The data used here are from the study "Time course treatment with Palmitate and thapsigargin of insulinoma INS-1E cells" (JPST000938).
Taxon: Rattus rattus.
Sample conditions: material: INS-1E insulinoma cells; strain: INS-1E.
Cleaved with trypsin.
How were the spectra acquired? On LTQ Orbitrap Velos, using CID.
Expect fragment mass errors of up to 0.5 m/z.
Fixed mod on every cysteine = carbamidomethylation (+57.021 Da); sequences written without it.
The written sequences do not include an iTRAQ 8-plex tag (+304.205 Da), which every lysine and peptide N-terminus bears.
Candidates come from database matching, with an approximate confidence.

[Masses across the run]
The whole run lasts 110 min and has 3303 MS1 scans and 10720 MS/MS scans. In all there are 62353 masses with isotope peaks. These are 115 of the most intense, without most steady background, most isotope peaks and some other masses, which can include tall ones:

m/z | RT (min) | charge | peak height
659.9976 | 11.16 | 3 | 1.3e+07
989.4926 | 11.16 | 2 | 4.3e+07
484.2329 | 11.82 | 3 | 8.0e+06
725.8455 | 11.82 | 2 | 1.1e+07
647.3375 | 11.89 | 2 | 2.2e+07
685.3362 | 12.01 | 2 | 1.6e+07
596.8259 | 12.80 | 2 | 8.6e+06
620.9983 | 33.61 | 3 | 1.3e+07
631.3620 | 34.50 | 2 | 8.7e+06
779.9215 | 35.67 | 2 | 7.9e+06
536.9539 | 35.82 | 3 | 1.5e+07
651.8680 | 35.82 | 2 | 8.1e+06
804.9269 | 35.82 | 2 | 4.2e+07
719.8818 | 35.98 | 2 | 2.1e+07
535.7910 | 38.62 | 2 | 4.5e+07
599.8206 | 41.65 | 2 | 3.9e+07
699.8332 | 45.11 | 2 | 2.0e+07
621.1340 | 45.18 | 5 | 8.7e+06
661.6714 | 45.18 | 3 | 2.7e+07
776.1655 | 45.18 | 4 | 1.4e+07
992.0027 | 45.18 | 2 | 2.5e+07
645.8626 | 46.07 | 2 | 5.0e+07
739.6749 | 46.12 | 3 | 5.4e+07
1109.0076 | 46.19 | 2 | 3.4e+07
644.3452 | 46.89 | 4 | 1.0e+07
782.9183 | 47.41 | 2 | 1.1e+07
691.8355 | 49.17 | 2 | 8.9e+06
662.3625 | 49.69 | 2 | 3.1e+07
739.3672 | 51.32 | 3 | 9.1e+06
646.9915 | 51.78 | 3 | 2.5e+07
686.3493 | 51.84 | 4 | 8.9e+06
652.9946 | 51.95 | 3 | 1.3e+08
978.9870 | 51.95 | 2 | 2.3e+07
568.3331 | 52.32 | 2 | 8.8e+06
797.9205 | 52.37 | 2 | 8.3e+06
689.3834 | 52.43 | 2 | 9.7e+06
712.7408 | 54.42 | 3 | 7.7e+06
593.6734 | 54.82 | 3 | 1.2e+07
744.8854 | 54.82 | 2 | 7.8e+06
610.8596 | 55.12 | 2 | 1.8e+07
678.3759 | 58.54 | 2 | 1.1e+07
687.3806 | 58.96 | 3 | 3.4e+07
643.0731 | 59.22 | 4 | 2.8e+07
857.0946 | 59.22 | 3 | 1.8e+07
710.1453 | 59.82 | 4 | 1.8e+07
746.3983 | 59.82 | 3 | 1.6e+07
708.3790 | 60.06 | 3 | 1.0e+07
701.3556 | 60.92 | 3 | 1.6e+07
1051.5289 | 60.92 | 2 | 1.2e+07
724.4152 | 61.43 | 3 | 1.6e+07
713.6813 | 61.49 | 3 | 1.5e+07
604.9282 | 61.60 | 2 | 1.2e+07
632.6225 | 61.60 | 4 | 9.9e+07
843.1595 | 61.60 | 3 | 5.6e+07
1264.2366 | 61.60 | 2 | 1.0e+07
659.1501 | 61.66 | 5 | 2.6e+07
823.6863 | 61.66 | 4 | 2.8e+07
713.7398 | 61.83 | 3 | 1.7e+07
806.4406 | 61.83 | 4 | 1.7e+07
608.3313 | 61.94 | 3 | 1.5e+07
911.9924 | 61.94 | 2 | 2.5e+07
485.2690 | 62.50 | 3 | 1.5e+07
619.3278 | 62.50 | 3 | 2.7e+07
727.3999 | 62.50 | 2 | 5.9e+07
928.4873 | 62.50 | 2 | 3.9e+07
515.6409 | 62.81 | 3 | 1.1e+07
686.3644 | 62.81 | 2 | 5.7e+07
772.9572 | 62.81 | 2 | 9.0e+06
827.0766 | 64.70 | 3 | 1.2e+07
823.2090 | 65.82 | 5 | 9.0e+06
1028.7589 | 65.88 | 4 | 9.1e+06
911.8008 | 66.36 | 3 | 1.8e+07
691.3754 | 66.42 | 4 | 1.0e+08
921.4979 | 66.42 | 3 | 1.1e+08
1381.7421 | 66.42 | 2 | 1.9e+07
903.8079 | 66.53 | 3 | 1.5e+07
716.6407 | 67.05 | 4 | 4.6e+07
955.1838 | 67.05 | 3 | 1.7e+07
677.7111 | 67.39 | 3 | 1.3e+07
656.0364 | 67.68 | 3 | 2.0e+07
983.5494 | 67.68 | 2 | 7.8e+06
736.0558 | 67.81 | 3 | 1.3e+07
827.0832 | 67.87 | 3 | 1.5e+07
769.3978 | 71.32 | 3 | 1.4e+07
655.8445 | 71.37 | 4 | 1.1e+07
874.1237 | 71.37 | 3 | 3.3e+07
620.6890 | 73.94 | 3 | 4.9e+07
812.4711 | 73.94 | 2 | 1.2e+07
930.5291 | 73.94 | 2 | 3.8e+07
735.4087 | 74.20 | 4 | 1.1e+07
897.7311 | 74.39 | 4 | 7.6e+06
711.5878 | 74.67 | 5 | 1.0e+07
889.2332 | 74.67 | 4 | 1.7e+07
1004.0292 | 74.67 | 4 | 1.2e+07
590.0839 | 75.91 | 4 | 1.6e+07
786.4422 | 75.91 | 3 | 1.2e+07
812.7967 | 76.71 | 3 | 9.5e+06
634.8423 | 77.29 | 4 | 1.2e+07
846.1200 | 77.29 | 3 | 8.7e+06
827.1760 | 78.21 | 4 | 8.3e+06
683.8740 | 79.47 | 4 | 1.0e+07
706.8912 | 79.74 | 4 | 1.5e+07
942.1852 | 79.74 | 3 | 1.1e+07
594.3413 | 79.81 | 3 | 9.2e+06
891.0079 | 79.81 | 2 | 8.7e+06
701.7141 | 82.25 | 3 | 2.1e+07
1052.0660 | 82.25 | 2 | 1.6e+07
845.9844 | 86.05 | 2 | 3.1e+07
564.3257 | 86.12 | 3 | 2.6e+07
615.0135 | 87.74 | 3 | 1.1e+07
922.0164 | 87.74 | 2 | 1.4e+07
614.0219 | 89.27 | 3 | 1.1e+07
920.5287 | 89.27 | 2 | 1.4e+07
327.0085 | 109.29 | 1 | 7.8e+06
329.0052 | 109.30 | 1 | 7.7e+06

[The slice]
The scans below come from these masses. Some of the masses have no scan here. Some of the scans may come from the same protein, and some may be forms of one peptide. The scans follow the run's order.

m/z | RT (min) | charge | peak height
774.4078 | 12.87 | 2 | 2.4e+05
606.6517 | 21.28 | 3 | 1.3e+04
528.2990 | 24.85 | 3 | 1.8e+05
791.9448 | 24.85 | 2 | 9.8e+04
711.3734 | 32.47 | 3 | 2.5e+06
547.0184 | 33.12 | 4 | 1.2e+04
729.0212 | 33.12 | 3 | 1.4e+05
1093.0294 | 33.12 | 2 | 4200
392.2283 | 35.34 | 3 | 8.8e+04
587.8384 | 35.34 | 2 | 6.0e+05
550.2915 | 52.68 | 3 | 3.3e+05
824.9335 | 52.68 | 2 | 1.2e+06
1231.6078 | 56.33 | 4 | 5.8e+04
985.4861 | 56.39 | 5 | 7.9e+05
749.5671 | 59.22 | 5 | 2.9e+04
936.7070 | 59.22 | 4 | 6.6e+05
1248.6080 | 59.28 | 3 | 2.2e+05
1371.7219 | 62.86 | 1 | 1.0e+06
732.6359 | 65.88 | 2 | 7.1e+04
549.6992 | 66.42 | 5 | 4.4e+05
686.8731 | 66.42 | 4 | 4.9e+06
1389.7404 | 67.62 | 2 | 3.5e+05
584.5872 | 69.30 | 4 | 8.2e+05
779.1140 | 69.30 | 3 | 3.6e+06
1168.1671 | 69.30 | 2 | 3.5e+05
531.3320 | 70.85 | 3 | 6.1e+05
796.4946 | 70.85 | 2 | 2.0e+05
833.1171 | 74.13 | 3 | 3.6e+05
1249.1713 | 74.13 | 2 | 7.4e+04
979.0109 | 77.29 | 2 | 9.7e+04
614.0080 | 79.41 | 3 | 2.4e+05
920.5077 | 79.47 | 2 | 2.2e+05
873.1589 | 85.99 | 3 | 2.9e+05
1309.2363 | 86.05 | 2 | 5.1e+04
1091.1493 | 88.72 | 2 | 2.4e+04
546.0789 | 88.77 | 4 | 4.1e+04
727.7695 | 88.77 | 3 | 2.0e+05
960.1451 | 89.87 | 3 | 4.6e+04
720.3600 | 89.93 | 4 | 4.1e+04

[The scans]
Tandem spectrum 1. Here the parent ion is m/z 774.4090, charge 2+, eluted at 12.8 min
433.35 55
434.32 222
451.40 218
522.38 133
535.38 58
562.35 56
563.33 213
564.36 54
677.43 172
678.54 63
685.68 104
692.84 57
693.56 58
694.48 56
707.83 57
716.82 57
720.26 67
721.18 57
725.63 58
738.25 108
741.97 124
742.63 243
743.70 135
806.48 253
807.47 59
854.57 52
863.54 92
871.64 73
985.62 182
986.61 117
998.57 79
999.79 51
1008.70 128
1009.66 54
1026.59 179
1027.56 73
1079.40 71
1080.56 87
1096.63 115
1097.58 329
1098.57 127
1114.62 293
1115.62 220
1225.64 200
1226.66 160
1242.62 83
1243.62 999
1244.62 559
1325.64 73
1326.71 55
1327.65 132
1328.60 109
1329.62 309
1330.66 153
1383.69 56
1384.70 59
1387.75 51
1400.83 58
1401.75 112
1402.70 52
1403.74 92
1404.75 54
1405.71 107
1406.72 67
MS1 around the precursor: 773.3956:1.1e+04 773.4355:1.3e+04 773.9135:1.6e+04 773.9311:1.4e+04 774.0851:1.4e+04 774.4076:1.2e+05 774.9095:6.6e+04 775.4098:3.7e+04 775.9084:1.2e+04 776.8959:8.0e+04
First choice: EENEGYAK (prob. 99%)
Annotation:
1097.58: b7
1114.62: y7
806.48: b4
742.63: y4
434.32: b1
1115.62: y7 isotope
451.40: y1
563.33: b2
985.62: y6
1026.59: b6
677.43: b3
743.70: y4 isotope
522.38: y2
1098.57: b7 isotope
986.61: y6 isotope
1096.63: y7-H2O
685.68: y3
863.54: b5
1080.56: b7-NH3
998.57: a6
871.64: y5
1027.56: b6 isotope
678.54: b3 isotope
807.47: b4 isotope
535.38: a2
433.35: y1-H2O
564.36: b2 isotope
854.57: y5-NH3

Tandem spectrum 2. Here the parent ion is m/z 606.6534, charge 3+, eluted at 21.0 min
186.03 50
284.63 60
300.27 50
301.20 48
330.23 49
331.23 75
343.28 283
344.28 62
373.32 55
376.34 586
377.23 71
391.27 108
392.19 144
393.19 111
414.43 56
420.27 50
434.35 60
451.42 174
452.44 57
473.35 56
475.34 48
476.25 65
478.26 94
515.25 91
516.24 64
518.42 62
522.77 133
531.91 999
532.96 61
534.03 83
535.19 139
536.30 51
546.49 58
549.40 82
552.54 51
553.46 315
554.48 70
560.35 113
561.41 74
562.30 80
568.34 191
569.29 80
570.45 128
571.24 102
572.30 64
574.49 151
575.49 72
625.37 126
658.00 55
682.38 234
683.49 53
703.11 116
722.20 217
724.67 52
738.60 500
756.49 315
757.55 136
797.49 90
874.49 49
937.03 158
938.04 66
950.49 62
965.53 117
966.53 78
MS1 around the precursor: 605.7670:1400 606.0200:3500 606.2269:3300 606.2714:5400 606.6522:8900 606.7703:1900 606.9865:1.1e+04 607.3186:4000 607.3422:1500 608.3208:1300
First choice: APEPGPPADGGPGAPAR (prob. 99%)
Annotation:
531.91: y12++
376.34: b1
738.60: b14++
756.49: b5
343.28: y3
682.38: y8
722.20: y16++
568.34: y6
574.49: a3
757.55: b5 isotope
522.77: y12-H2O++
625.37: y7
965.53: y11
703.11: b13++
560.35: y13++
797.49: y9
569.29: y6 isotope
966.53: y11 isotope
377.23: b1 isotope
950.49: b7
414.43: y4
473.35: b2
683.49: y8 isotope

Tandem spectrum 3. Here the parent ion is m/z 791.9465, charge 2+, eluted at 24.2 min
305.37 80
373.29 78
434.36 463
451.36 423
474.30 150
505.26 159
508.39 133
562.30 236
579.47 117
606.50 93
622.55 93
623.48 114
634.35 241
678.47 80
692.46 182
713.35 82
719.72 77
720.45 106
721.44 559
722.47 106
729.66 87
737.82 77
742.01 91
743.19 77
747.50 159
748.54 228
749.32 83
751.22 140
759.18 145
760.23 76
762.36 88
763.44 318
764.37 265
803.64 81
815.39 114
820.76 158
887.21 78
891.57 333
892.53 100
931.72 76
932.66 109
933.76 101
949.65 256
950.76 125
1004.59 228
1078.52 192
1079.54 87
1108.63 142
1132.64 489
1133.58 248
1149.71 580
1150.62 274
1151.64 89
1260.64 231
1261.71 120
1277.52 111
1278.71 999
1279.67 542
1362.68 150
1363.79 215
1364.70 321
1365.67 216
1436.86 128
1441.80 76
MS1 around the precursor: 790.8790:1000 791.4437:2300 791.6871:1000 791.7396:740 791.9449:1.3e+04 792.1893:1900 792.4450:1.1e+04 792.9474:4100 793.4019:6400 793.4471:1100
First choice: EAEEQLQK (prob. 99%)
Annotation:
1149.71: y7
1132.64: b7
434.36: b1
451.36: y1
891.57: b5
763.44: b4
1150.62: y7 isotope
949.65: y5
1133.58: b7 isotope
634.35: b3
1004.59: b6
1078.52: y6
692.46: y3
505.26: b2
950.76: y5 isotope
579.47: y2
892.53: b5 isotope
606.50: a3
1079.54: y6 isotope
931.72: y5-H2O

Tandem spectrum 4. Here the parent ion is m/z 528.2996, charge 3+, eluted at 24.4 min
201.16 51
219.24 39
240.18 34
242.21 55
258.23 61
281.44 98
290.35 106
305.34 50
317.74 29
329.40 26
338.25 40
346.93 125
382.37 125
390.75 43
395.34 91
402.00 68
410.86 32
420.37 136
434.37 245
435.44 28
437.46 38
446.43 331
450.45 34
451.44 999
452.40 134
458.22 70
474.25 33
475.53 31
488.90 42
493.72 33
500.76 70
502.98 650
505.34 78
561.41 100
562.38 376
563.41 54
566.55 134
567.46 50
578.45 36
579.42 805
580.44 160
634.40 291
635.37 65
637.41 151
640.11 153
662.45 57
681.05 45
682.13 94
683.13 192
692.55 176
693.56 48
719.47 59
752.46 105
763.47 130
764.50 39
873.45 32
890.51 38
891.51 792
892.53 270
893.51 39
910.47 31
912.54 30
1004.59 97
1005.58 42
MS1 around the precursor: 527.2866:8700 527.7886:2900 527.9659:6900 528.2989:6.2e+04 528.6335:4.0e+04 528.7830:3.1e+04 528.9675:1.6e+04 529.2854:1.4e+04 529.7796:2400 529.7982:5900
Same neutral mass as scan 3, in a different charge state and at about the same time. Recurring here: that scan's b2, b3, b4, b5, b6, y1, y2 and y3.
First choice: EAEEQLQK (prob. 99%)
Annotation:
451.44: y1
579.42: y2
891.51: b5
502.98: b6++
562.38: y2-NH3
446.43: b5++
634.40: b3
892.53: b5 isotope
434.37: b1
692.55: y3
580.44: y2 isotope
452.40: y1 isotope
763.47: b4
346.93: y3++
382.37: b4++
290.35: y2++
561.41: y2-H2O
1004.59: b6
505.34: b2
635.37: b3 isotope
563.41: y2-NH3 isotope
693.56: y3 isotope
1005.58: b6 isotope
764.50: b4 isotope
873.45: b5-H2O
410.86: y4++
475.53: y5++
435.44: b1 isotope

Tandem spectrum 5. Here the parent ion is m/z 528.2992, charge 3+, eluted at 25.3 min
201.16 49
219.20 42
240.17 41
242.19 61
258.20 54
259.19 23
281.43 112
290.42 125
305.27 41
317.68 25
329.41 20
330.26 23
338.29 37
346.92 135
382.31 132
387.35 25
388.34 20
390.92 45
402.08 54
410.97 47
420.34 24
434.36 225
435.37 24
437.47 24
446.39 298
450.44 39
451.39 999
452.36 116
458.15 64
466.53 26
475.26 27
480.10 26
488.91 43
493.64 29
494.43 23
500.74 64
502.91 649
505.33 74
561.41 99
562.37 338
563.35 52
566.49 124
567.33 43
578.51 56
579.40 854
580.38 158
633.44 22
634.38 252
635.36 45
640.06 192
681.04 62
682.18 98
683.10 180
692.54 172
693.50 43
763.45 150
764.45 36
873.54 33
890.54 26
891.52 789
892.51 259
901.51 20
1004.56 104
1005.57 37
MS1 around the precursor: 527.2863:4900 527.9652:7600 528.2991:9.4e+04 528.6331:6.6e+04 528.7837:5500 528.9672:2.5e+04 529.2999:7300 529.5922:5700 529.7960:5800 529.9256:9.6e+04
The same precursor as scan 4. Recurring here: that scan's b6++, y1, y2, y2++, y3, y3++, y4++ and y5++.
First choice: EAEEQLQK (prob. 99%)
Annotation:
451.39: y1
579.40: y2
891.52: b5
502.91: b6++
562.37: y2-NH3
446.39: b5++
892.51: b5 isotope
634.38: b3
434.36: b1
692.54: y3
580.38: y2 isotope
763.45: b4
346.92: y3++
382.31: b4++
290.42: y2++
566.49: y7-H2O++
452.36: y1 isotope
1004.56: b6
561.41: y2-H2O
505.33: b2
563.35: y2-NH3 isotope
410.97: y4++
635.36: b3 isotope
693.50: y3 isotope
1005.57: b6 isotope
764.45: b4 isotope
873.54: b5-H2O
475.26: y5++
435.37: b1 isotope

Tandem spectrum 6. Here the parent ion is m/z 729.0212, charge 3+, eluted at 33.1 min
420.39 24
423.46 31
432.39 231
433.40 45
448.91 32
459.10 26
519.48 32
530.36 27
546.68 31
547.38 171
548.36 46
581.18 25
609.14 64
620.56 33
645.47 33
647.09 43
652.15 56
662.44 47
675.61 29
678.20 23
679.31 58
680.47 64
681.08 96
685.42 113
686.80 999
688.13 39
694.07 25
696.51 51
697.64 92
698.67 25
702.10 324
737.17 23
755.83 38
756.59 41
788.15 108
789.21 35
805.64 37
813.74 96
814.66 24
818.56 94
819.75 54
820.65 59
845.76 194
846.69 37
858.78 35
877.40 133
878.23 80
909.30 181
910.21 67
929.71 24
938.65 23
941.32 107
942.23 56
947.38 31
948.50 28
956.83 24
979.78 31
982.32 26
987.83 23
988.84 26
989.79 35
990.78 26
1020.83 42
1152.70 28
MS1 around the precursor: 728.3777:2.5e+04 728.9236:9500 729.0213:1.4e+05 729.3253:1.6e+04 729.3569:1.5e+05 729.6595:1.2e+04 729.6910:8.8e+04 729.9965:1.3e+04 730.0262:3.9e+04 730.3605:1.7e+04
First choice: TGRPEVM[Oxidation]M[Oxidation]EGVDDSLGR (prob. 90%)
Annotation:
432.39: y4
845.76: b5
547.38: y5
877.40: b13++
818.56: y8
819.75: y8 isotope
662.44: y6
548.36: y5 isotope
433.40: y4 isotope
846.69: b5 isotope
530.36: y5-NH3

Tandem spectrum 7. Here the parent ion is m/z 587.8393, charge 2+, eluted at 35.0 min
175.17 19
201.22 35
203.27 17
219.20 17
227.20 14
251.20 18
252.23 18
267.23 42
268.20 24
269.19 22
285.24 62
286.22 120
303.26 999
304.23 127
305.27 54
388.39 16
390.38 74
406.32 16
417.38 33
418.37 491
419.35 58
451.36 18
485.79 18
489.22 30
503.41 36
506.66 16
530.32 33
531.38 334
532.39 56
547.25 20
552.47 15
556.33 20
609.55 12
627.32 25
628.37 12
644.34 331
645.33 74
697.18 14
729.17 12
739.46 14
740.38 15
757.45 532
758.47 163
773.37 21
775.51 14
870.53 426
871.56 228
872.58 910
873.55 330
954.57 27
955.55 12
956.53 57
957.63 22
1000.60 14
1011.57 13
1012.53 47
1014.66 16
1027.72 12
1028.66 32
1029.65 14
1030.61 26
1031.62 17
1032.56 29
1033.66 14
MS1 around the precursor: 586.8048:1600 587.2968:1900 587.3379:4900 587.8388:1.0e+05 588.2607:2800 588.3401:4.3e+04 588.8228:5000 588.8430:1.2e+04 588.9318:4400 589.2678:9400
First choice: ILPEDQR (prob. 85%) or IIPEDQR (prob. 10%)
The I/L forms fit the peaks equally well.
Annotation (best match):
303.26: y2
872.58: b5
757.45: y6
418.37: b1
531.38: b2
644.34: y5
873.55: b5 isotope
758.47: y6 isotope
286.22: y2-NH3
645.33: y5 isotope
390.38: a1
285.24: y2-H2O
419.35: b1 isotope
532.39: b2 isotope
503.41: a2
530.32: y4-NH3
627.32: y5-NH3
547.25: y4
628.37: y5-NH3 isotope

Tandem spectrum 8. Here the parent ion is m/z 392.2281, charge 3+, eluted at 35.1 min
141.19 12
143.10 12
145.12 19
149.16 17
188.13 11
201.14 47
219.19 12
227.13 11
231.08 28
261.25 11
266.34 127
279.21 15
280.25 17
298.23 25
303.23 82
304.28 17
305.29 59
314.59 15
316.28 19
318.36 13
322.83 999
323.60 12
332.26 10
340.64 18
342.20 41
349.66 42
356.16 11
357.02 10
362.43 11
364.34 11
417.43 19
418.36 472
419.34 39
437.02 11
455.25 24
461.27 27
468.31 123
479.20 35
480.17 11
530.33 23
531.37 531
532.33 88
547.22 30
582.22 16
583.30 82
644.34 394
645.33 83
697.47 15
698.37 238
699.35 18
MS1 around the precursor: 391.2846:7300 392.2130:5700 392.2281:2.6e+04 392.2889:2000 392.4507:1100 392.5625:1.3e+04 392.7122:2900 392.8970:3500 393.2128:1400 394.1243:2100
Same neutral mass as scan 7, in a different charge state and at about the same time. The peaks in common include that scan's b1, b2, y2, y4 and y5.
First choice: ILPEDQR (prob. 75%) or IIPEDQR (prob. 10%) or other (prob. 15%)
The I/L forms fit the peaks equally well.
Annotation (best match):
322.83: y5++
531.37: b2
418.36: b1
644.34: y5
266.34: b2++
532.33: b2 isotope
645.33: y5 isotope
303.23: y2
419.34: b1 isotope
547.22: y4
530.33: y4-NH3

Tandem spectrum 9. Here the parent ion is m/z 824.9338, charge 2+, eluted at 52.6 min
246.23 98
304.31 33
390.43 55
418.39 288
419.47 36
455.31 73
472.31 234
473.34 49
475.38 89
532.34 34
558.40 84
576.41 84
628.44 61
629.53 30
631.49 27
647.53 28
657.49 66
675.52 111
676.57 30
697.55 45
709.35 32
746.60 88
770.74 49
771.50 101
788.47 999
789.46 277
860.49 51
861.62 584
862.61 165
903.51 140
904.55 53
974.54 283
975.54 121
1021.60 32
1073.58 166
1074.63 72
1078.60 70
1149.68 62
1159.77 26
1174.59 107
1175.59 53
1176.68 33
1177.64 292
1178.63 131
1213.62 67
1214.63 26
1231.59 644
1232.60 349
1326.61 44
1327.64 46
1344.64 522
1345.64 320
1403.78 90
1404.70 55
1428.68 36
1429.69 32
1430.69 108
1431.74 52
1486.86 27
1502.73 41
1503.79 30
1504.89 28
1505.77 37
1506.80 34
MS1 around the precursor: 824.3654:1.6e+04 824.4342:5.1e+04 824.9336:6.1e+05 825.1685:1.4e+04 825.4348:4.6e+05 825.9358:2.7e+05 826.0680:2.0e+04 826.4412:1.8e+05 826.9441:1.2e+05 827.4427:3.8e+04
First choice: LGTVADCGVPEAR (prob. 99%)
Annotation:
788.47: y7
1231.59: y12
861.62: b6
1232.60: y12 isotope
1177.64: b9
418.39: b1
974.54: y9
789.46: y7 isotope
472.31: y4
1073.58: y10
862.61: b6 isotope
903.51: y8
1178.63: b9 isotope
975.54: y9 isotope
675.52: b4
1174.59: y11
771.50: y7-NH3
246.23: y2
1403.78: b11
475.38: b2
746.60: b5
576.41: b3
558.40: b3-H2O
455.31: y4-NH3
1074.63: y10 isotope
1078.60: b8
1213.62: y12-H2O
657.49: b4-H2O
1149.68: a9
628.44: y6
1404.70: b11 isotope
390.43: a1
1175.59: y11 isotope
904.55: y8 isotope
473.34: y4 isotope
419.47: b1 isotope
1021.60: b7
676.57: b4 isotope
629.53: y6 isotope
647.53: a4
1159.77: b9-H2O

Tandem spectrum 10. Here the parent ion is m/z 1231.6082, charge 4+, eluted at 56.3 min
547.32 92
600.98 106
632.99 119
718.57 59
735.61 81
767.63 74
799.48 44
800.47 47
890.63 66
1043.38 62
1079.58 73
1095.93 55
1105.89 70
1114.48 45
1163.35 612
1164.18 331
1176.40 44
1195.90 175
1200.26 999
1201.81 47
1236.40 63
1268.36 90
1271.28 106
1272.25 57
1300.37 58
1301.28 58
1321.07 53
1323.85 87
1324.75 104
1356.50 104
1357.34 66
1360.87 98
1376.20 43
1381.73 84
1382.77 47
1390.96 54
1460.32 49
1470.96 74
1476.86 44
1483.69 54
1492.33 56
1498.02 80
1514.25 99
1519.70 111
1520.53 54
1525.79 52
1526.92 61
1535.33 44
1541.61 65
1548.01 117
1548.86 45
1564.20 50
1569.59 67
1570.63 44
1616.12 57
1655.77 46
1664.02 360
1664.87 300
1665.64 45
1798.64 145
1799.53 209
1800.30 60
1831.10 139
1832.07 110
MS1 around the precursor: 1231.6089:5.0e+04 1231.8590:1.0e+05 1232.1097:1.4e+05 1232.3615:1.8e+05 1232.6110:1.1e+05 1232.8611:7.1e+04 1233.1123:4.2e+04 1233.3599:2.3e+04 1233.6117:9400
First choice: LEPRPPVTEVPYRNQEDSEVAPSCVGDM[Oxidation]ADNPRDAM[Oxidation]LK (prob. 90%)
Annotation:
1163.35: b17++
1664.02: b27++
632.99: y8++
1271.28: b19++
1356.50: b21++
1323.85: b9
1381.73: b34+++
1300.37: y21++
800.47: b4
799.48: y11++

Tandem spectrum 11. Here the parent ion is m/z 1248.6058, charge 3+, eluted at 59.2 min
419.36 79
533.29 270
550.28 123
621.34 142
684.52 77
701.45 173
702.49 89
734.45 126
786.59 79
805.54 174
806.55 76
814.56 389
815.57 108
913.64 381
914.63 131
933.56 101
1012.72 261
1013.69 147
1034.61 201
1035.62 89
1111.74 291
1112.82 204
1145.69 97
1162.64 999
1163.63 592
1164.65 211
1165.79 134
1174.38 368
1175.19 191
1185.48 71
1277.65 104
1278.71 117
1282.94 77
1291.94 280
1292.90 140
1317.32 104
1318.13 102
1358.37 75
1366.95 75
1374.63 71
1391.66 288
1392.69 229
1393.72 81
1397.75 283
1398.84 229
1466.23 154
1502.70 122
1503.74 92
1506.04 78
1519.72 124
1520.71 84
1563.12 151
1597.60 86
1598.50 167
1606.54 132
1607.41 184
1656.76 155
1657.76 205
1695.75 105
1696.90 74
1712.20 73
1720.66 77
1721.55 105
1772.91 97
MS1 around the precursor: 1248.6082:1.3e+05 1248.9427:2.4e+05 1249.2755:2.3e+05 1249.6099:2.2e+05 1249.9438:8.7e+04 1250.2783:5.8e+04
First choice: NNPAIVVVGNN[Deamidated]GQINYDHQNDGATQALASCQR (prob. 90%)
Annotation:
1162.64: y11
1163.63: y11 isotope
814.56: b5
913.64: b6
1174.38: y21++
1111.74: b8
1391.66: y13
1291.94: b21++
533.29: b2 or y4-NH3
1012.72: b7
1392.69: y13 isotope
1112.82: b8 isotope
1034.61: y9
805.54: y7
701.45: b4
1656.76: y15
1013.69: b7 isotope
621.34: y5
1606.54: y30++
914.63: b6 isotope
734.45: y6
1519.72: y14
550.28: y4
1502.70: y14-NH3
815.57: b5 isotope
1721.55: b30++
1277.65: y12
1317.32: y24++
933.56: y8
1145.69: y20++
1503.74: y14-NH3 isotope
1035.62: y9 isotope
702.49: b4 isotope
1520.71: y14 isotope
419.36: b1
786.59: a5
1506.04: b26++
684.52: b4-NH3
806.55: y7 isotope
1366.95: y25++
1374.63: y13-NH3

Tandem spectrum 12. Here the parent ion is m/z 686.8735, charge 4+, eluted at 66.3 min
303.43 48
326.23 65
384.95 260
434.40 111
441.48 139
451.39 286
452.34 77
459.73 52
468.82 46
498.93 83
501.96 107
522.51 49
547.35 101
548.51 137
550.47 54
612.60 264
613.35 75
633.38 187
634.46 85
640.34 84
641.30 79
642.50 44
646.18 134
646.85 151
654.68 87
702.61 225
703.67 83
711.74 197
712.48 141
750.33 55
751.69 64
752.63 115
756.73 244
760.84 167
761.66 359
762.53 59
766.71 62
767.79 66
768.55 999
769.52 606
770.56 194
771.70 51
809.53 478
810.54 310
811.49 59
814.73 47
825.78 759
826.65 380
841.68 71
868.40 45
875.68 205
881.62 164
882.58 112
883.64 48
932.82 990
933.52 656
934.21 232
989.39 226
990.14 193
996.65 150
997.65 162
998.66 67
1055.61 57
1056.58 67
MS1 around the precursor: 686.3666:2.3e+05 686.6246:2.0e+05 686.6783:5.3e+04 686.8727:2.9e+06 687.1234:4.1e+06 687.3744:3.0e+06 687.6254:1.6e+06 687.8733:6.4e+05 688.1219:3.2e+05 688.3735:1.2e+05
First choice: EIFDSRGNPTVEVDLYT[Dehydrated]AK (prob. 90%)
Annotation:
768.55: y4
932.82: b14++
825.78: b12++
769.52: y4 isotope
809.53: b4
761.66: y11++
810.54: b4 isotope
451.39: y1
612.60: b8++
384.95: y4++
989.39: b15++
702.61: b10-H2O++
711.74: b10++
760.84: b11++
881.62: y5
996.65: y6
441.48: y5++
548.51: y7++
882.58: y5 isotope
434.40: b1 or y1-NH3
547.35: b2
498.93: y6++
452.34: y1 isotope
522.51: y2
303.43: y3++

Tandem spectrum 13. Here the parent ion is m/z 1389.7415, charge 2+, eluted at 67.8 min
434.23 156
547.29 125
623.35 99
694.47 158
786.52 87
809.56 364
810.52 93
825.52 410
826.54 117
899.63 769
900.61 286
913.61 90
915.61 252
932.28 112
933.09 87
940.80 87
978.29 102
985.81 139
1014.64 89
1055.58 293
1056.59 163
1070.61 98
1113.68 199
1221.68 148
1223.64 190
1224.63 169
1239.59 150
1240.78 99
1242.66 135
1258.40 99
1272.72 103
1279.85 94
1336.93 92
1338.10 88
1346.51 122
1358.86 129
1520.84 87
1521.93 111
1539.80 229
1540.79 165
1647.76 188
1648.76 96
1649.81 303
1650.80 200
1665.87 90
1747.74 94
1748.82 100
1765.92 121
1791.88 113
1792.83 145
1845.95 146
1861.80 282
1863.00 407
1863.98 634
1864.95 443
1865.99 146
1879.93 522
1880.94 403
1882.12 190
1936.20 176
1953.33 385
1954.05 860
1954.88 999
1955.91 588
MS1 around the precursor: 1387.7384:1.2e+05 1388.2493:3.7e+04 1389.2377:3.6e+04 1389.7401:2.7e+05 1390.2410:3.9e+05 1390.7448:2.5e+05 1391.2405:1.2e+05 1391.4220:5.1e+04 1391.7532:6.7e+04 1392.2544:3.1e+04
First choice: none found

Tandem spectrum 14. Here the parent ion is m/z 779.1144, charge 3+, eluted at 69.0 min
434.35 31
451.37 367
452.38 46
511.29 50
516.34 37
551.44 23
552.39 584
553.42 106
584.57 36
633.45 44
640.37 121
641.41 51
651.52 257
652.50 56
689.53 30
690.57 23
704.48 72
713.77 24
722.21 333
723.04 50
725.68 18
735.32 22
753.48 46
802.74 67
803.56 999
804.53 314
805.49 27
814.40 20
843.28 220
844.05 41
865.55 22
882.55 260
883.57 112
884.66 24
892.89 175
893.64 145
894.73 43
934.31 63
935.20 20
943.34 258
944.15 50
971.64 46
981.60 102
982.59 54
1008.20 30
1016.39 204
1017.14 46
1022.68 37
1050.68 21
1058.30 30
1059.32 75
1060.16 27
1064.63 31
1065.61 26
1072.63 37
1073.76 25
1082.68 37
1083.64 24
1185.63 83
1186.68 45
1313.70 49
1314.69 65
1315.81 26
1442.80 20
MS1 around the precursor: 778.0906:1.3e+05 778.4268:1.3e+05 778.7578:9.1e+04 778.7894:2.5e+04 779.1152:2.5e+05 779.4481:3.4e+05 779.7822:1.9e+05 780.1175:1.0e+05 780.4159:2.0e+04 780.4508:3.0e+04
First choice: EAQAVPATLQELEVTK (prob. 99%)
Annotation:
803.56: b5
552.39: y2
451.37: y1
722.21: b11++
804.53: b5 isotope
882.55: b6-H2O
943.34: b15++ or y15-NH3++
651.52: y3
843.28: b13++ or y13-H2O++
892.89: b14++
893.64: y5
553.42: y2 isotope
1185.63: b9
704.48: b4
652.50: y3 isotope
971.64: b7
452.38: y1 isotope
1186.68: b9 isotope
894.73: y5 isotope
1022.68: y6
1072.63: b8
1073.76: b8 isotope
1442.80: b11

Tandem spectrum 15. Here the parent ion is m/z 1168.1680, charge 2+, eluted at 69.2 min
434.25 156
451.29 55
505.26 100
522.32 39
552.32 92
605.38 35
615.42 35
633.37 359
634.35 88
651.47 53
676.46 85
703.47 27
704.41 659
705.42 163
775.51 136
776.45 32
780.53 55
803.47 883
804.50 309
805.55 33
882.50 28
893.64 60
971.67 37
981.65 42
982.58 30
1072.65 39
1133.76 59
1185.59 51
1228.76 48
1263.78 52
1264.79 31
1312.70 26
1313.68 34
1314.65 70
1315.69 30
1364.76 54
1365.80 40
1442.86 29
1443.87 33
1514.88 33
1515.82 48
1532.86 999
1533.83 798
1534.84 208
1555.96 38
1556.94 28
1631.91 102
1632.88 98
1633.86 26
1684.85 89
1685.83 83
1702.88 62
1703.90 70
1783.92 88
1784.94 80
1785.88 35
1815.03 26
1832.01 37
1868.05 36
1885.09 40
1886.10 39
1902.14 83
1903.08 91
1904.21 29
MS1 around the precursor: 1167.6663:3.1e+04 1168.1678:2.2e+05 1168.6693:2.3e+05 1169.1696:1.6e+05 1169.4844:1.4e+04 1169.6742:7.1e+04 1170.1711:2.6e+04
The same neutral mass as scan 14, at another charge and at about the same time. Recurring here: that scan's b7, b8, b9, b11, y1, y2, y3 and y5.
First choice: EAQAVPATLQELEVTK (prob. 99%)
Annotation:
1532.86: y11
803.47: b5
1533.83: y11 isotope
704.41: b4
633.37: b3
804.50: b5 isotope
705.42: b4 isotope
434.25: b1
775.51: a5
1631.91: y12
505.26: b2
1632.88: y12 isotope
552.32: y2
1903.08: y15 isotope
1684.85: b13
1783.92: b14
676.46: a4
1902.14: y15
1685.83: b13 isotope
1784.94: b14 isotope
1703.90: y13 isotope
1702.88: y13
893.64: y5
451.29: y1
780.53: y4
1364.76: y9
651.47: y3
1263.78: y8
1185.59: b9
1515.82: y11-NH3
1365.80: y9 isotope
1072.65: b8
1555.96: b12
971.67: b7
1868.05: b15-NH3
615.42: b3-H2O
605.38: a3
1313.68: b10
1514.88: y11-H2O
1264.79: y8 isotope
1442.86: b11
882.50: b6-H2O
1556.94: b12 isotope

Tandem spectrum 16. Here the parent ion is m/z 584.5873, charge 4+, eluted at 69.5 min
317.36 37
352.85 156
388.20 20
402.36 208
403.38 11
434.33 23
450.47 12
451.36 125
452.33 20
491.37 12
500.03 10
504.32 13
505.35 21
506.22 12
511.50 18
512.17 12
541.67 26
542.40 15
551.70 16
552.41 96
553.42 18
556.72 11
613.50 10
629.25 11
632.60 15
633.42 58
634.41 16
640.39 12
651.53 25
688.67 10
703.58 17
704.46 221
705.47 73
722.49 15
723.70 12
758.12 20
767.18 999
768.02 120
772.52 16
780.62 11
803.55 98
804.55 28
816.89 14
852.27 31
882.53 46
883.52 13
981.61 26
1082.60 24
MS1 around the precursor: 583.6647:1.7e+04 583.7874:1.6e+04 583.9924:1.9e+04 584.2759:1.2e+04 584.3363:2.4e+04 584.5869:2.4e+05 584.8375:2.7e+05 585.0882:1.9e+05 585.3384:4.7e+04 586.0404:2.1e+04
Same neutral mass as scan 14, at another charge and at about the same time. Recurring here: that scan's b4, b5, y1, y2 and y3.
First choice: EAQAVPATLQELEVTK (prob. 99%)
Annotation:
767.18: y11++
704.46: b4
402.36: b5++
352.85: b4++
451.36: y1
803.55: b5
552.41: y2
705.47: b4 isotope
633.42: b3
882.53: b6-H2O
852.27: y13++
804.55: b5 isotope
651.53: y3
434.33: b1
505.35: b2
758.12: y11-H2O++
452.33: y1 isotope
553.42: y2 isotope
634.41: b3 isotope
883.52: b6-H2O isotope

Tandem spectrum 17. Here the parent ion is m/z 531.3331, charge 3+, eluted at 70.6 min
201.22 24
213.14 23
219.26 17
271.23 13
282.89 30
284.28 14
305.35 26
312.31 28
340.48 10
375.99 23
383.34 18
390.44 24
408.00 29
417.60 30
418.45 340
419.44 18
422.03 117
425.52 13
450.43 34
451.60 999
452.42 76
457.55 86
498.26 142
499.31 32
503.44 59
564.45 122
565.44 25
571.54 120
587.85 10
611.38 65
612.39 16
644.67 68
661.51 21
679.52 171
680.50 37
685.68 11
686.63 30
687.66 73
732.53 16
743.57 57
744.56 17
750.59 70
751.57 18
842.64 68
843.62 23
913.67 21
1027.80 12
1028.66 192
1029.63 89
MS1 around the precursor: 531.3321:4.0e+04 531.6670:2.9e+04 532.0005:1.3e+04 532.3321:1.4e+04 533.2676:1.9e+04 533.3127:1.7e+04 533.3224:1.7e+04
First choice: IIPDVADLK (prob. 99%)
Annotation:
451.60: y1
418.45: b1
1028.66: b7
679.52: y3
564.45: y2
571.54: b8++
422.03: b5++
1029.63: b7 isotope
457.55: b6++
452.42: y1 isotope
750.59: y4
842.64: b5
503.44: a2
743.57: b4
680.50: y3 isotope
282.89: y2++
565.44: y2 isotope
390.44: a1
375.99: y4++
843.62: b5 isotope
913.67: b6
661.51: y3-H2O
751.57: y4 isotope
419.44: b1 isotope
744.56: b4 isotope

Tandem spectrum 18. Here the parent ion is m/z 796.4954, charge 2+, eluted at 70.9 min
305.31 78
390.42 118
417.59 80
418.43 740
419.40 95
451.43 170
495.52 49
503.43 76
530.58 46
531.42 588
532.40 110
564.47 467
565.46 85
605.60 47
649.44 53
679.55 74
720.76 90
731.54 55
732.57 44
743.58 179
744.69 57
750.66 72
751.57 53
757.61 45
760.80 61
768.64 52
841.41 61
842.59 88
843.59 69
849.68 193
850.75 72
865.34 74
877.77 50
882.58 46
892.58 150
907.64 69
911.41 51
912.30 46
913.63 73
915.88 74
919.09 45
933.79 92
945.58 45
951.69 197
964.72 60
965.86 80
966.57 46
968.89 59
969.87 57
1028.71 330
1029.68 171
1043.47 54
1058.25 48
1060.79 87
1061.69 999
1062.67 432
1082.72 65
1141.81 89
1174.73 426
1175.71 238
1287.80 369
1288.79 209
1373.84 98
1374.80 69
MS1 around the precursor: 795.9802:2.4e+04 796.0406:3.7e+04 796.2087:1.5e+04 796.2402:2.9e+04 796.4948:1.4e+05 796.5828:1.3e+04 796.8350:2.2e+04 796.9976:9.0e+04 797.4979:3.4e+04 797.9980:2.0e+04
The same neutral mass as scan 17, in a different charge state and at about the same time. The peaks in common include scan 17's b4, b5, b6, b7, y1, y2, y3 and y4.
First choice: IIPDVADLK (prob. 99%)
Annotation:
1061.69: y7
418.43: b1
531.42: b2 or y7++
564.47: y2
1062.67: y7 isotope
1174.73: y8
1028.71: b7
1175.71: y8 isotope
849.68: y5
743.58: b4
1029.68: b7 isotope
451.43: y1
390.42: a1
419.40: b1 isotope
1141.81: b8
842.59: b5
565.46: y2 isotope
503.43: a2
679.55: y3
913.63: b6
850.75: y5 isotope
750.66: y4
964.72: y6
744.69: b4 isotope

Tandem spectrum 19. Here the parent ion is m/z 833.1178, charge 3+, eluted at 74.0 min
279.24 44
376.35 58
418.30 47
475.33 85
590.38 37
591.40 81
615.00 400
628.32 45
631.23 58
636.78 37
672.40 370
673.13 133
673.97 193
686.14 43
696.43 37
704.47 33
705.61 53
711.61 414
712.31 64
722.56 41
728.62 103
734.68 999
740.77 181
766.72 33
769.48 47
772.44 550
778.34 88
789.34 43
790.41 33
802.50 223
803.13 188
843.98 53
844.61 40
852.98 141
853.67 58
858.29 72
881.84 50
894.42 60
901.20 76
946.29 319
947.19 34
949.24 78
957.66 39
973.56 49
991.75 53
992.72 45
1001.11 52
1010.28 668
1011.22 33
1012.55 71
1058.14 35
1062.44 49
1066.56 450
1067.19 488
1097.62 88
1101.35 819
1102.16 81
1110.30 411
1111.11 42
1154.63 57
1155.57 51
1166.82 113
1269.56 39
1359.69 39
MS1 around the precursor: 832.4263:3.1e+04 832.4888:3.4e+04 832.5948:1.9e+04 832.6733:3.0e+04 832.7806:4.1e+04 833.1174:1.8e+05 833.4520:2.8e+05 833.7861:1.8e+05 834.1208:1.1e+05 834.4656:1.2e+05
First choice: AVTGYKDPYTGEQISLF (prob. 99%)
Annotation:
1101.35: b15-H2O++
1010.28: b13++
1066.56: b14++
1110.30: b15++
615.00: b6++
672.40: b7++
946.29: b12++
802.50: b9++
852.98: b10++
1166.82: b16++
778.34: b5-H2O
475.33: b2
894.42: y8
376.35: b1
1154.63: y10
1155.57: y10 isotope
279.24: y2
1269.56: y11
590.38: y5-NH3

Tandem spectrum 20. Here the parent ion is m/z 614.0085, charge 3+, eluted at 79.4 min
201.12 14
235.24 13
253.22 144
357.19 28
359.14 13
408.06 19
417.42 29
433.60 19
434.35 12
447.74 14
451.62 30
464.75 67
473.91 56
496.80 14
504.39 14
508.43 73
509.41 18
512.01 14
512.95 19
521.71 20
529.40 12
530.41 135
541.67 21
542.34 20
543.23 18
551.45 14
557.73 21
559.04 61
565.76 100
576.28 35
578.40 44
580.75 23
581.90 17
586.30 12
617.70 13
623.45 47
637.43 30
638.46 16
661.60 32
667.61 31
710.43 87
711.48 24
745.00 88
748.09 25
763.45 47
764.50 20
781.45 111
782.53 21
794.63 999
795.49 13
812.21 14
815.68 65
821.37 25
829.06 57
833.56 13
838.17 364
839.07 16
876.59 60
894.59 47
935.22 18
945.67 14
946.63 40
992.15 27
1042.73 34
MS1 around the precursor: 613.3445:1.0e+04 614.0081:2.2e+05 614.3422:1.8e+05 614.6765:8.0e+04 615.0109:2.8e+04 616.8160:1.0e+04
First choice: QALESILASDRVSF (prob. 99%)
Annotation:
794.63: b12++
838.17: b13++
253.22: y2
530.41: b7++
781.45: y7
565.76: b8++
745.00: b11++
710.43: y6
508.43: y4
876.59: y8-H2O
829.06: b13-H2O++
894.59: y8
623.45: y5
763.45: y7-H2O
946.63: b6
1042.73: b7-NH3
711.48: y6 isotope
782.53: y7 isotope
764.50: y7-H2O isotope
509.41: y4 isotope

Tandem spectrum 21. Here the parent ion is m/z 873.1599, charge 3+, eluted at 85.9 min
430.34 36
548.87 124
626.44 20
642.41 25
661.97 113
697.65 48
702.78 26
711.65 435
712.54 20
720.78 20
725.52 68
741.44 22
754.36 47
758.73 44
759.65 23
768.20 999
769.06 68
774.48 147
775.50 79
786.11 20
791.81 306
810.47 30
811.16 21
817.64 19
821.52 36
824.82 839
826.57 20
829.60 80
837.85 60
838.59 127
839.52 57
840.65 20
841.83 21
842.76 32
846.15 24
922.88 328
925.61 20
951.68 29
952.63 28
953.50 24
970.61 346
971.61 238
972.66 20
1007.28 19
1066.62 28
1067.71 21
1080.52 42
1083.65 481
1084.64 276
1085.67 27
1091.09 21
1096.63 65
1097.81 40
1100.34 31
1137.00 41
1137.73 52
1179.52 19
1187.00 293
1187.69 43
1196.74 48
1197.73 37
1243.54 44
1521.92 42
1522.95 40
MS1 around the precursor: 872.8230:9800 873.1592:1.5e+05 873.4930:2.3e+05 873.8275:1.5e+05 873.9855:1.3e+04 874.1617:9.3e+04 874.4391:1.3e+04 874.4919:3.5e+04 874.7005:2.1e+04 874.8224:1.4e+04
First choice: HIADLAGNPEVILPVPAFNVIN (prob. 99%)
Annotation:
768.20: b12++
824.82: b13++
1083.65: y10
711.65: b11++
970.61: y9
922.88: b15++
1187.00: b20++
1084.64: y10 isotope
971.61: y9 isotope
774.48: y7
548.87: b8++
661.97: b10++
775.50: y7 isotope
1096.63: b8
1196.74: y11
1521.92: y14
1522.95: y14 isotope
1097.81: b8 isotope
1197.73: y11 isotope
1066.62: y10-NH3
741.44: b4
1067.71: y10-NH3 isotope
626.44: b3
925.61: b6

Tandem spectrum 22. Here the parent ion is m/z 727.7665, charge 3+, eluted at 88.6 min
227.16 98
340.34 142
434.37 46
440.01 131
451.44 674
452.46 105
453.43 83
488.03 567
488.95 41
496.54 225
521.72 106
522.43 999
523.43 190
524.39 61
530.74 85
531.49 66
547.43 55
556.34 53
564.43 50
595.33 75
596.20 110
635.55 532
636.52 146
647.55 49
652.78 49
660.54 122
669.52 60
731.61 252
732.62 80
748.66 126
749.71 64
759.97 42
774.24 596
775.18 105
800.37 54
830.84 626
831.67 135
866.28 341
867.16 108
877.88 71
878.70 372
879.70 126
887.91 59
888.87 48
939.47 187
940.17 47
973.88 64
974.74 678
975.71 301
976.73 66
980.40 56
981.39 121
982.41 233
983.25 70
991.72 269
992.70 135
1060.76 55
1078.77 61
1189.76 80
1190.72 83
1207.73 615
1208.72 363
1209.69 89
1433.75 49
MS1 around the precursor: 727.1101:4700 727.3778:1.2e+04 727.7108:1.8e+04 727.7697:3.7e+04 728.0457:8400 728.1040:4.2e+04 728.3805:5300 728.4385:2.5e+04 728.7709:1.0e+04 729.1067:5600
First choice: ELLAFLSEPEILAK (prob. 99%)
Annotation:
522.43: y2
974.74: y6
451.44: y1
830.84: b12++
1207.73: b8
774.24: b11++
488.03: y6++
635.55: y3
878.70: b5
1208.72: b8 isotope
866.28: b13++
975.71: y6 isotope
991.72: b6
731.61: b4
496.54: b6++
523.43: y2 isotope
636.52: y3 isotope
992.70: b6 isotope
748.66: y4
879.70: b5 isotope
660.54: b3
596.20: y8++
452.46: y1 isotope
1190.72: y8
1189.76: b8-H2O
732.62: b4 isotope
749.71: y4 isotope
1078.77: b7
1060.76: b7-H2O
547.43: b2
1433.75: b10
434.37: b1

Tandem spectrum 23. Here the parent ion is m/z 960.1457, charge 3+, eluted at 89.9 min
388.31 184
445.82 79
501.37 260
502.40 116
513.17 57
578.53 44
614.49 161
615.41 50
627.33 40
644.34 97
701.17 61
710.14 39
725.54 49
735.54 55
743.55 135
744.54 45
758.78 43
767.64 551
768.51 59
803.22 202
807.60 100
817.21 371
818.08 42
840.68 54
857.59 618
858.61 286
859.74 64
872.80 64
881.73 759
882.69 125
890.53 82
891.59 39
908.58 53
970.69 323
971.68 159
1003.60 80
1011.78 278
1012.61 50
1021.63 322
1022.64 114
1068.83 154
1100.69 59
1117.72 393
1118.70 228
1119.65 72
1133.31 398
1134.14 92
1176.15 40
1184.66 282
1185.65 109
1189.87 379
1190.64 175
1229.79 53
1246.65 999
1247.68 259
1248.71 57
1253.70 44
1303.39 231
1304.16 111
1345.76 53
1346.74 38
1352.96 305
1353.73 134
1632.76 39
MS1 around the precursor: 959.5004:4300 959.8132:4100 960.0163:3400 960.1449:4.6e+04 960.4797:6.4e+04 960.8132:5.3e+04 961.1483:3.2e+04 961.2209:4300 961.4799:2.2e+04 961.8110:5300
First choice: SHDYTIYSM[Oxidation]DVEFINEILNVR (prob. 99%)
Annotation:
881.73: b12++
857.59: y7
767.64: b10++
1133.31: b16++
1117.72: y9
1189.87: b17++
817.21: b11++
970.69: y8
1021.63: b6
1352.96: b20++
858.61: y7 isotope
1184.66: b7
1011.78: b14++
501.37: y4
1303.39: b19++
1118.70: y9 isotope
388.31: y3
614.49: y5
971.68: y8 isotope
1068.83: b15++
743.55: y6
502.40: y4 isotope
1022.64: b6 isotope
1185.65: b7 isotope
807.60: b4
644.34: b3
890.53: b5-H2O
1003.60: b6-H2O
1100.69: y9-NH3
1345.76: y11
1229.79: y10-NH3
908.58: b5
615.41: y5 isotope
725.54: y6-H2O
744.54: y6 isotope
1253.70: b8-H2O
1632.76: b11
710.14: b9++
891.59: b5-H2O isotope
1346.74: y11 isotope

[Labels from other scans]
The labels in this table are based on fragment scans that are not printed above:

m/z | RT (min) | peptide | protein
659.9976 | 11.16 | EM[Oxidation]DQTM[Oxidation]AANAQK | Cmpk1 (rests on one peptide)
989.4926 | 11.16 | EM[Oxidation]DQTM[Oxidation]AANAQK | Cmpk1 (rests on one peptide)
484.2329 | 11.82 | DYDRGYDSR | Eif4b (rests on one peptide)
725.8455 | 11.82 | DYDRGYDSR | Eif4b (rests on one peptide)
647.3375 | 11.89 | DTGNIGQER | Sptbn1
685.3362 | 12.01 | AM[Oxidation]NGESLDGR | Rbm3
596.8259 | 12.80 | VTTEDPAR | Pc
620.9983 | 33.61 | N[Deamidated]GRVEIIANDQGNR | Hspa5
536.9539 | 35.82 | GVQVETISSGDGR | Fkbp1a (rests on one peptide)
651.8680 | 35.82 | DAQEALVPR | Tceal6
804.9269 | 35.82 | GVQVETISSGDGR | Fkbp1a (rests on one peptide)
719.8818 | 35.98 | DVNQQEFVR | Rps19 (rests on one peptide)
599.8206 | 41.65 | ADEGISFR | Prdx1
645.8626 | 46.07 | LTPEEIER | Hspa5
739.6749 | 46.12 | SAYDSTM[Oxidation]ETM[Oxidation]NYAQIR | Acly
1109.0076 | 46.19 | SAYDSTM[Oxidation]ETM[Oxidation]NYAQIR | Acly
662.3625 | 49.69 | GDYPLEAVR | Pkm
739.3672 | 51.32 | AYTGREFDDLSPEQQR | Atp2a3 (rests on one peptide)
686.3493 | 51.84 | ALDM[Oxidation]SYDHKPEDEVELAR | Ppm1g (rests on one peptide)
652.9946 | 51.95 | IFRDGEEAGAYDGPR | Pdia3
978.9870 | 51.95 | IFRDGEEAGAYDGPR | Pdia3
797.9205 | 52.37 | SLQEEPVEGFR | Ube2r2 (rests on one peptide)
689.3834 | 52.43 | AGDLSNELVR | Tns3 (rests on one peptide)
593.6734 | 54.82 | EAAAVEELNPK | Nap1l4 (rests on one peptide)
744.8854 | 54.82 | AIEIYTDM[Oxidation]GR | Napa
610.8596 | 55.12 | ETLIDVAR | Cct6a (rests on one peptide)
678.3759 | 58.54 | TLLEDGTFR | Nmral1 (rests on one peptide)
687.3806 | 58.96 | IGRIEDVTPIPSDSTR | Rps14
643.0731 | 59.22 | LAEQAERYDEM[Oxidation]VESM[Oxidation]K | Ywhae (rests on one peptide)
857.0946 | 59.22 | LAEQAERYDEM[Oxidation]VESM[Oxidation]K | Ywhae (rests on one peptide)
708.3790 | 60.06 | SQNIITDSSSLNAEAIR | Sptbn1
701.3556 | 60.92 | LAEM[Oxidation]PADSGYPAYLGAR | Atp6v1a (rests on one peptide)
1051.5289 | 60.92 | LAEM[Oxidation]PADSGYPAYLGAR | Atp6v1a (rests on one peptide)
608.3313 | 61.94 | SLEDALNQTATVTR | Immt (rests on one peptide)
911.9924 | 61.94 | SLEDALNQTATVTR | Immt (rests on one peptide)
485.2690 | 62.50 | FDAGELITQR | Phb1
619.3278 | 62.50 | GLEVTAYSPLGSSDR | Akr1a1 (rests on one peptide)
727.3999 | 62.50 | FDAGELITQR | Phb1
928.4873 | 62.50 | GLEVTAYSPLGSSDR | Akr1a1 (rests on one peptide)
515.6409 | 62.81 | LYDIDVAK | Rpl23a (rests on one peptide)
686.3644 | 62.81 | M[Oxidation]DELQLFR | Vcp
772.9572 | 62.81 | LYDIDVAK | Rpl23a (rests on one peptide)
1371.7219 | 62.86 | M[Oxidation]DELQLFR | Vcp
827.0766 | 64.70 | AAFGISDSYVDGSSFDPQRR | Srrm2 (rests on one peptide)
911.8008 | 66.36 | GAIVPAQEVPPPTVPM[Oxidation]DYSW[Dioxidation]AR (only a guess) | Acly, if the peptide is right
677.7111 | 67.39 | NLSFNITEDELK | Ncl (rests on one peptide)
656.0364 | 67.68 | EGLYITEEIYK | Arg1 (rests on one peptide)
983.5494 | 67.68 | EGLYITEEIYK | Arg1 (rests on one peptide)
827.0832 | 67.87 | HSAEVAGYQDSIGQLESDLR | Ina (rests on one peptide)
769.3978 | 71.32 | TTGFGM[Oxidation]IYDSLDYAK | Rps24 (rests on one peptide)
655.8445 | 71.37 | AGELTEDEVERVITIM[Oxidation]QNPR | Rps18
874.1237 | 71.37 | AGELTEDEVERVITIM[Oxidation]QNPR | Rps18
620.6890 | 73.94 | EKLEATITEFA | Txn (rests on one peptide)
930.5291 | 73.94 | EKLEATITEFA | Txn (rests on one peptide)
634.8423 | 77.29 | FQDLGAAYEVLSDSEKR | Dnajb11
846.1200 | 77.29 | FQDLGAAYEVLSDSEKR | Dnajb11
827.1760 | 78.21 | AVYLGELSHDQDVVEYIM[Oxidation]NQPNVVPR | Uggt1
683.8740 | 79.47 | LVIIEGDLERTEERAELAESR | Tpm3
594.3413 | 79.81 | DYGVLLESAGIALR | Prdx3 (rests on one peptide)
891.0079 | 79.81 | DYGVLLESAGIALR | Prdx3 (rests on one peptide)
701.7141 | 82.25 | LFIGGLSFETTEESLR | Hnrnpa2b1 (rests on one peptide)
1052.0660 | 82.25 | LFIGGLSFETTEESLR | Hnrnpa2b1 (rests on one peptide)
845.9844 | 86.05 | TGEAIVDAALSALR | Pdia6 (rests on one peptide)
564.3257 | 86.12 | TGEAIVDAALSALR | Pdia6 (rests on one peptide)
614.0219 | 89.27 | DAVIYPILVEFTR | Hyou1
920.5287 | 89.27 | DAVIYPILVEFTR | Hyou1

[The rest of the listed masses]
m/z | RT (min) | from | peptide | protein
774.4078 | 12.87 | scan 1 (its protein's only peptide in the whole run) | EENEGYAK | Thoc2 (rests on one peptide)
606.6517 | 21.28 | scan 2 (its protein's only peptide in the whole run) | APEPGPPADGGPGAPAR | Snx18 (rests on one peptide)
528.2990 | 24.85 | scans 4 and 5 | EAEEQLQK | Plec
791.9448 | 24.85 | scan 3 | EAEEQLQK | Plec
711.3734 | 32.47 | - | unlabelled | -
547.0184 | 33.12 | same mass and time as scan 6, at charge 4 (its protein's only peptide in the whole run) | TGRPEVM[Oxidation]M[Oxidation]EGVDDSLGR | Baz2a (rests on one peptide)
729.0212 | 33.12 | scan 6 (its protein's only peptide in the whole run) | TGRPEVM[Oxidation]M[Oxidation]EGVDDSLGR | Baz2a (rests on one peptide)
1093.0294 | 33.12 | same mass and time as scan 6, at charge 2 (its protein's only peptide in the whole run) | TGRPEVM[Oxidation]M[Oxidation]EGVDDSLGR | Baz2a (rests on one peptide)
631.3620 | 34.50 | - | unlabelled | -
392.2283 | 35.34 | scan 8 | ILPEDQR (I or L uncertain) | Crybg3
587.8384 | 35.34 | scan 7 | ILPEDQR | Crybg3
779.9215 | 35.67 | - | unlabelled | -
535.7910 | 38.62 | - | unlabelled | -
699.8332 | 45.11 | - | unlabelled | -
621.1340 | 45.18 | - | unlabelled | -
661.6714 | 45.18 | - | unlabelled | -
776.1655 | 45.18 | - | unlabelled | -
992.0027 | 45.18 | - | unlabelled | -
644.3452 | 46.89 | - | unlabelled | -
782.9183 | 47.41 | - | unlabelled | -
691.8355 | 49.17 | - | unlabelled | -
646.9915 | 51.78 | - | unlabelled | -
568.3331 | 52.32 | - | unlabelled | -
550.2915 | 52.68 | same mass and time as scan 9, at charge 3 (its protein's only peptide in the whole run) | LGTVADCGVPEAR | Aldh5a1 (rests on one peptide)
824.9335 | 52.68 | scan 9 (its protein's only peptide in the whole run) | LGTVADCGVPEAR | Aldh5a1 (rests on one peptide)
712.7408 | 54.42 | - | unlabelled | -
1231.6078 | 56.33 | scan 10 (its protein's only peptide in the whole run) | LEPRPPVTEVPYRNQEDSEVAPSCVGDM[Oxidation]ADNPRDAM[Oxidation]LK | Sept9 (rests on one peptide)
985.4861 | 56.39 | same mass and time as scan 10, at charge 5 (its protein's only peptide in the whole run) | LEPRPPVTEVPYRNQEDSEVAPSCVGDM[Oxidation]ADNPRDAM[Oxidation]LK | Sept9 (rests on one peptide)
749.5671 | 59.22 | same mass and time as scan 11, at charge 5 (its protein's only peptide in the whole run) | NNPAIVVVGNN[Deamidated]GQINYDHQNDGATQALASCQR | Lman1 (rests on one peptide)
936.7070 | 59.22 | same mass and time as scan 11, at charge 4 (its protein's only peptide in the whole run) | NNPAIVVVGNN[Deamidated]GQINYDHQNDGATQALASCQR | Lman1 (rests on one peptide)
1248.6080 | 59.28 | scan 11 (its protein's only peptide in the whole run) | NNPAIVVVGNN[Deamidated]GQINYDHQNDGATQALASCQR | Lman1 (rests on one peptide)
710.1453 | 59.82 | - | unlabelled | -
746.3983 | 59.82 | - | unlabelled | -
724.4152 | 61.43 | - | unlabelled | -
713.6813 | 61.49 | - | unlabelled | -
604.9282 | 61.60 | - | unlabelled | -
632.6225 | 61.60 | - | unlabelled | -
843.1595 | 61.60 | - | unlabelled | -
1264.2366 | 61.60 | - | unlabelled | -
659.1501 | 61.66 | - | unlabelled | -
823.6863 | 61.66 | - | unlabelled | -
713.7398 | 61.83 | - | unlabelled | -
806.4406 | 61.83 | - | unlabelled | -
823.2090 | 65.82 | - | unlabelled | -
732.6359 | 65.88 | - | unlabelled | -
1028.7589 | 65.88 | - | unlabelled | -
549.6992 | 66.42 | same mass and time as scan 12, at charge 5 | EIFDSRGNPTVEVDLYT[Dehydrated]AK | Eno1
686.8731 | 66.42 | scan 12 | EIFDSRGNPTVEVDLYT[Dehydrated]AK | Eno1
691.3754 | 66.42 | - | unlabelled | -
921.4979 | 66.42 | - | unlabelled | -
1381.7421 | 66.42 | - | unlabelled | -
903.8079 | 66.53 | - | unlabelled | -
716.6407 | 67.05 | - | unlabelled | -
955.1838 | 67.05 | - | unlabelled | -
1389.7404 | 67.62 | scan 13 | unlabelled | -
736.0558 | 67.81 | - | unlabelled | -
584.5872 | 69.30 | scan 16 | EAQAVPATLQELEVTK | Plec
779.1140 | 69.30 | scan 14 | EAQAVPATLQELEVTK | Plec
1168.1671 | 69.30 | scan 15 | EAQAVPATLQELEVTK | Plec
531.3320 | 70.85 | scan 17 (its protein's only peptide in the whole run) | IIPDVADLK | Efr3a (rests on one peptide)
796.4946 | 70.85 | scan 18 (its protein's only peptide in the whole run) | IIPDVADLK | Efr3a (rests on one peptide)
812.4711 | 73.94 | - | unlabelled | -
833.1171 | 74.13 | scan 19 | AVTGYKDPYTGEQISLF | Plec
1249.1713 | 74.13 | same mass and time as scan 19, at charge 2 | AVTGYKDPYTGEQISLF | Plec
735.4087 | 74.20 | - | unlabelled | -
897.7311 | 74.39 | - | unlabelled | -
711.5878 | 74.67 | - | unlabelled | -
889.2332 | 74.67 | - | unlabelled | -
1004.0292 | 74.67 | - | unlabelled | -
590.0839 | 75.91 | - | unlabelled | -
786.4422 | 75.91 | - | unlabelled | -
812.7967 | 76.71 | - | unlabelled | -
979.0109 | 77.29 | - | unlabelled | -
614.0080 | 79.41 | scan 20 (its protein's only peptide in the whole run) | QALESILASDRVSF | Rab3gap2 (rests on one peptide)
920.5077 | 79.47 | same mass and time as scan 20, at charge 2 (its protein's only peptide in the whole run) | QALESILASDRVSF | Rab3gap2 (rests on one peptide)
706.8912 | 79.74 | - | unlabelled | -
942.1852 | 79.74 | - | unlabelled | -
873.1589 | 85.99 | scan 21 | HIADLAGNPEVILPVPAFNVIN | Eno1
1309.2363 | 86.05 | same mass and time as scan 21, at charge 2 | HIADLAGNPEVILPVPAFNVIN | Eno1
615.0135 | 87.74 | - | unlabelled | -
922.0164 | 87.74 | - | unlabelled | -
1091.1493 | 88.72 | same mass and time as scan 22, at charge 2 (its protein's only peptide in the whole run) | ELLAFLSEPEILAK | Rimoc1 (rests on one peptide)
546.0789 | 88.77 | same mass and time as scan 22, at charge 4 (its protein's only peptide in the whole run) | ELLAFLSEPEILAK | Rimoc1 (rests on one peptide)
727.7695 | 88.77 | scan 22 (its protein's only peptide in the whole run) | ELLAFLSEPEILAK | Rimoc1 (rests on one peptide)
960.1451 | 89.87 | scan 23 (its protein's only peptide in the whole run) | SHDYTIYSM[Oxidation]DVEFINEILNVR | Uncharacterized protein C6orf136 homolog (Q6MG12) (rests on one peptide)
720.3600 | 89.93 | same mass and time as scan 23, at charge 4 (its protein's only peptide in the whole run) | SHDYTIYSM[Oxidation]DVEFINEILNVR | Uncharacterized protein C6orf136 homolog (Q6MG12) (rests on one peptide)
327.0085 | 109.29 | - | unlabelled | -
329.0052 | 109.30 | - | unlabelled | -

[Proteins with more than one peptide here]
- Scans 3, 4, 5, 14, 15, 16 and 19: 3 peptides of Plectin (Plec, P30427, Rattus norvegicus). These scans cover residues 873-880, 1254-1269 and 2913-2929 of its 4687 residues.
- Scans 12 and 21: 2 peptides of Alpha-enolase (Eno1, P04764, Rattus norvegicus). These scans cover residues 10-28 and 133-154 of its 434 residues.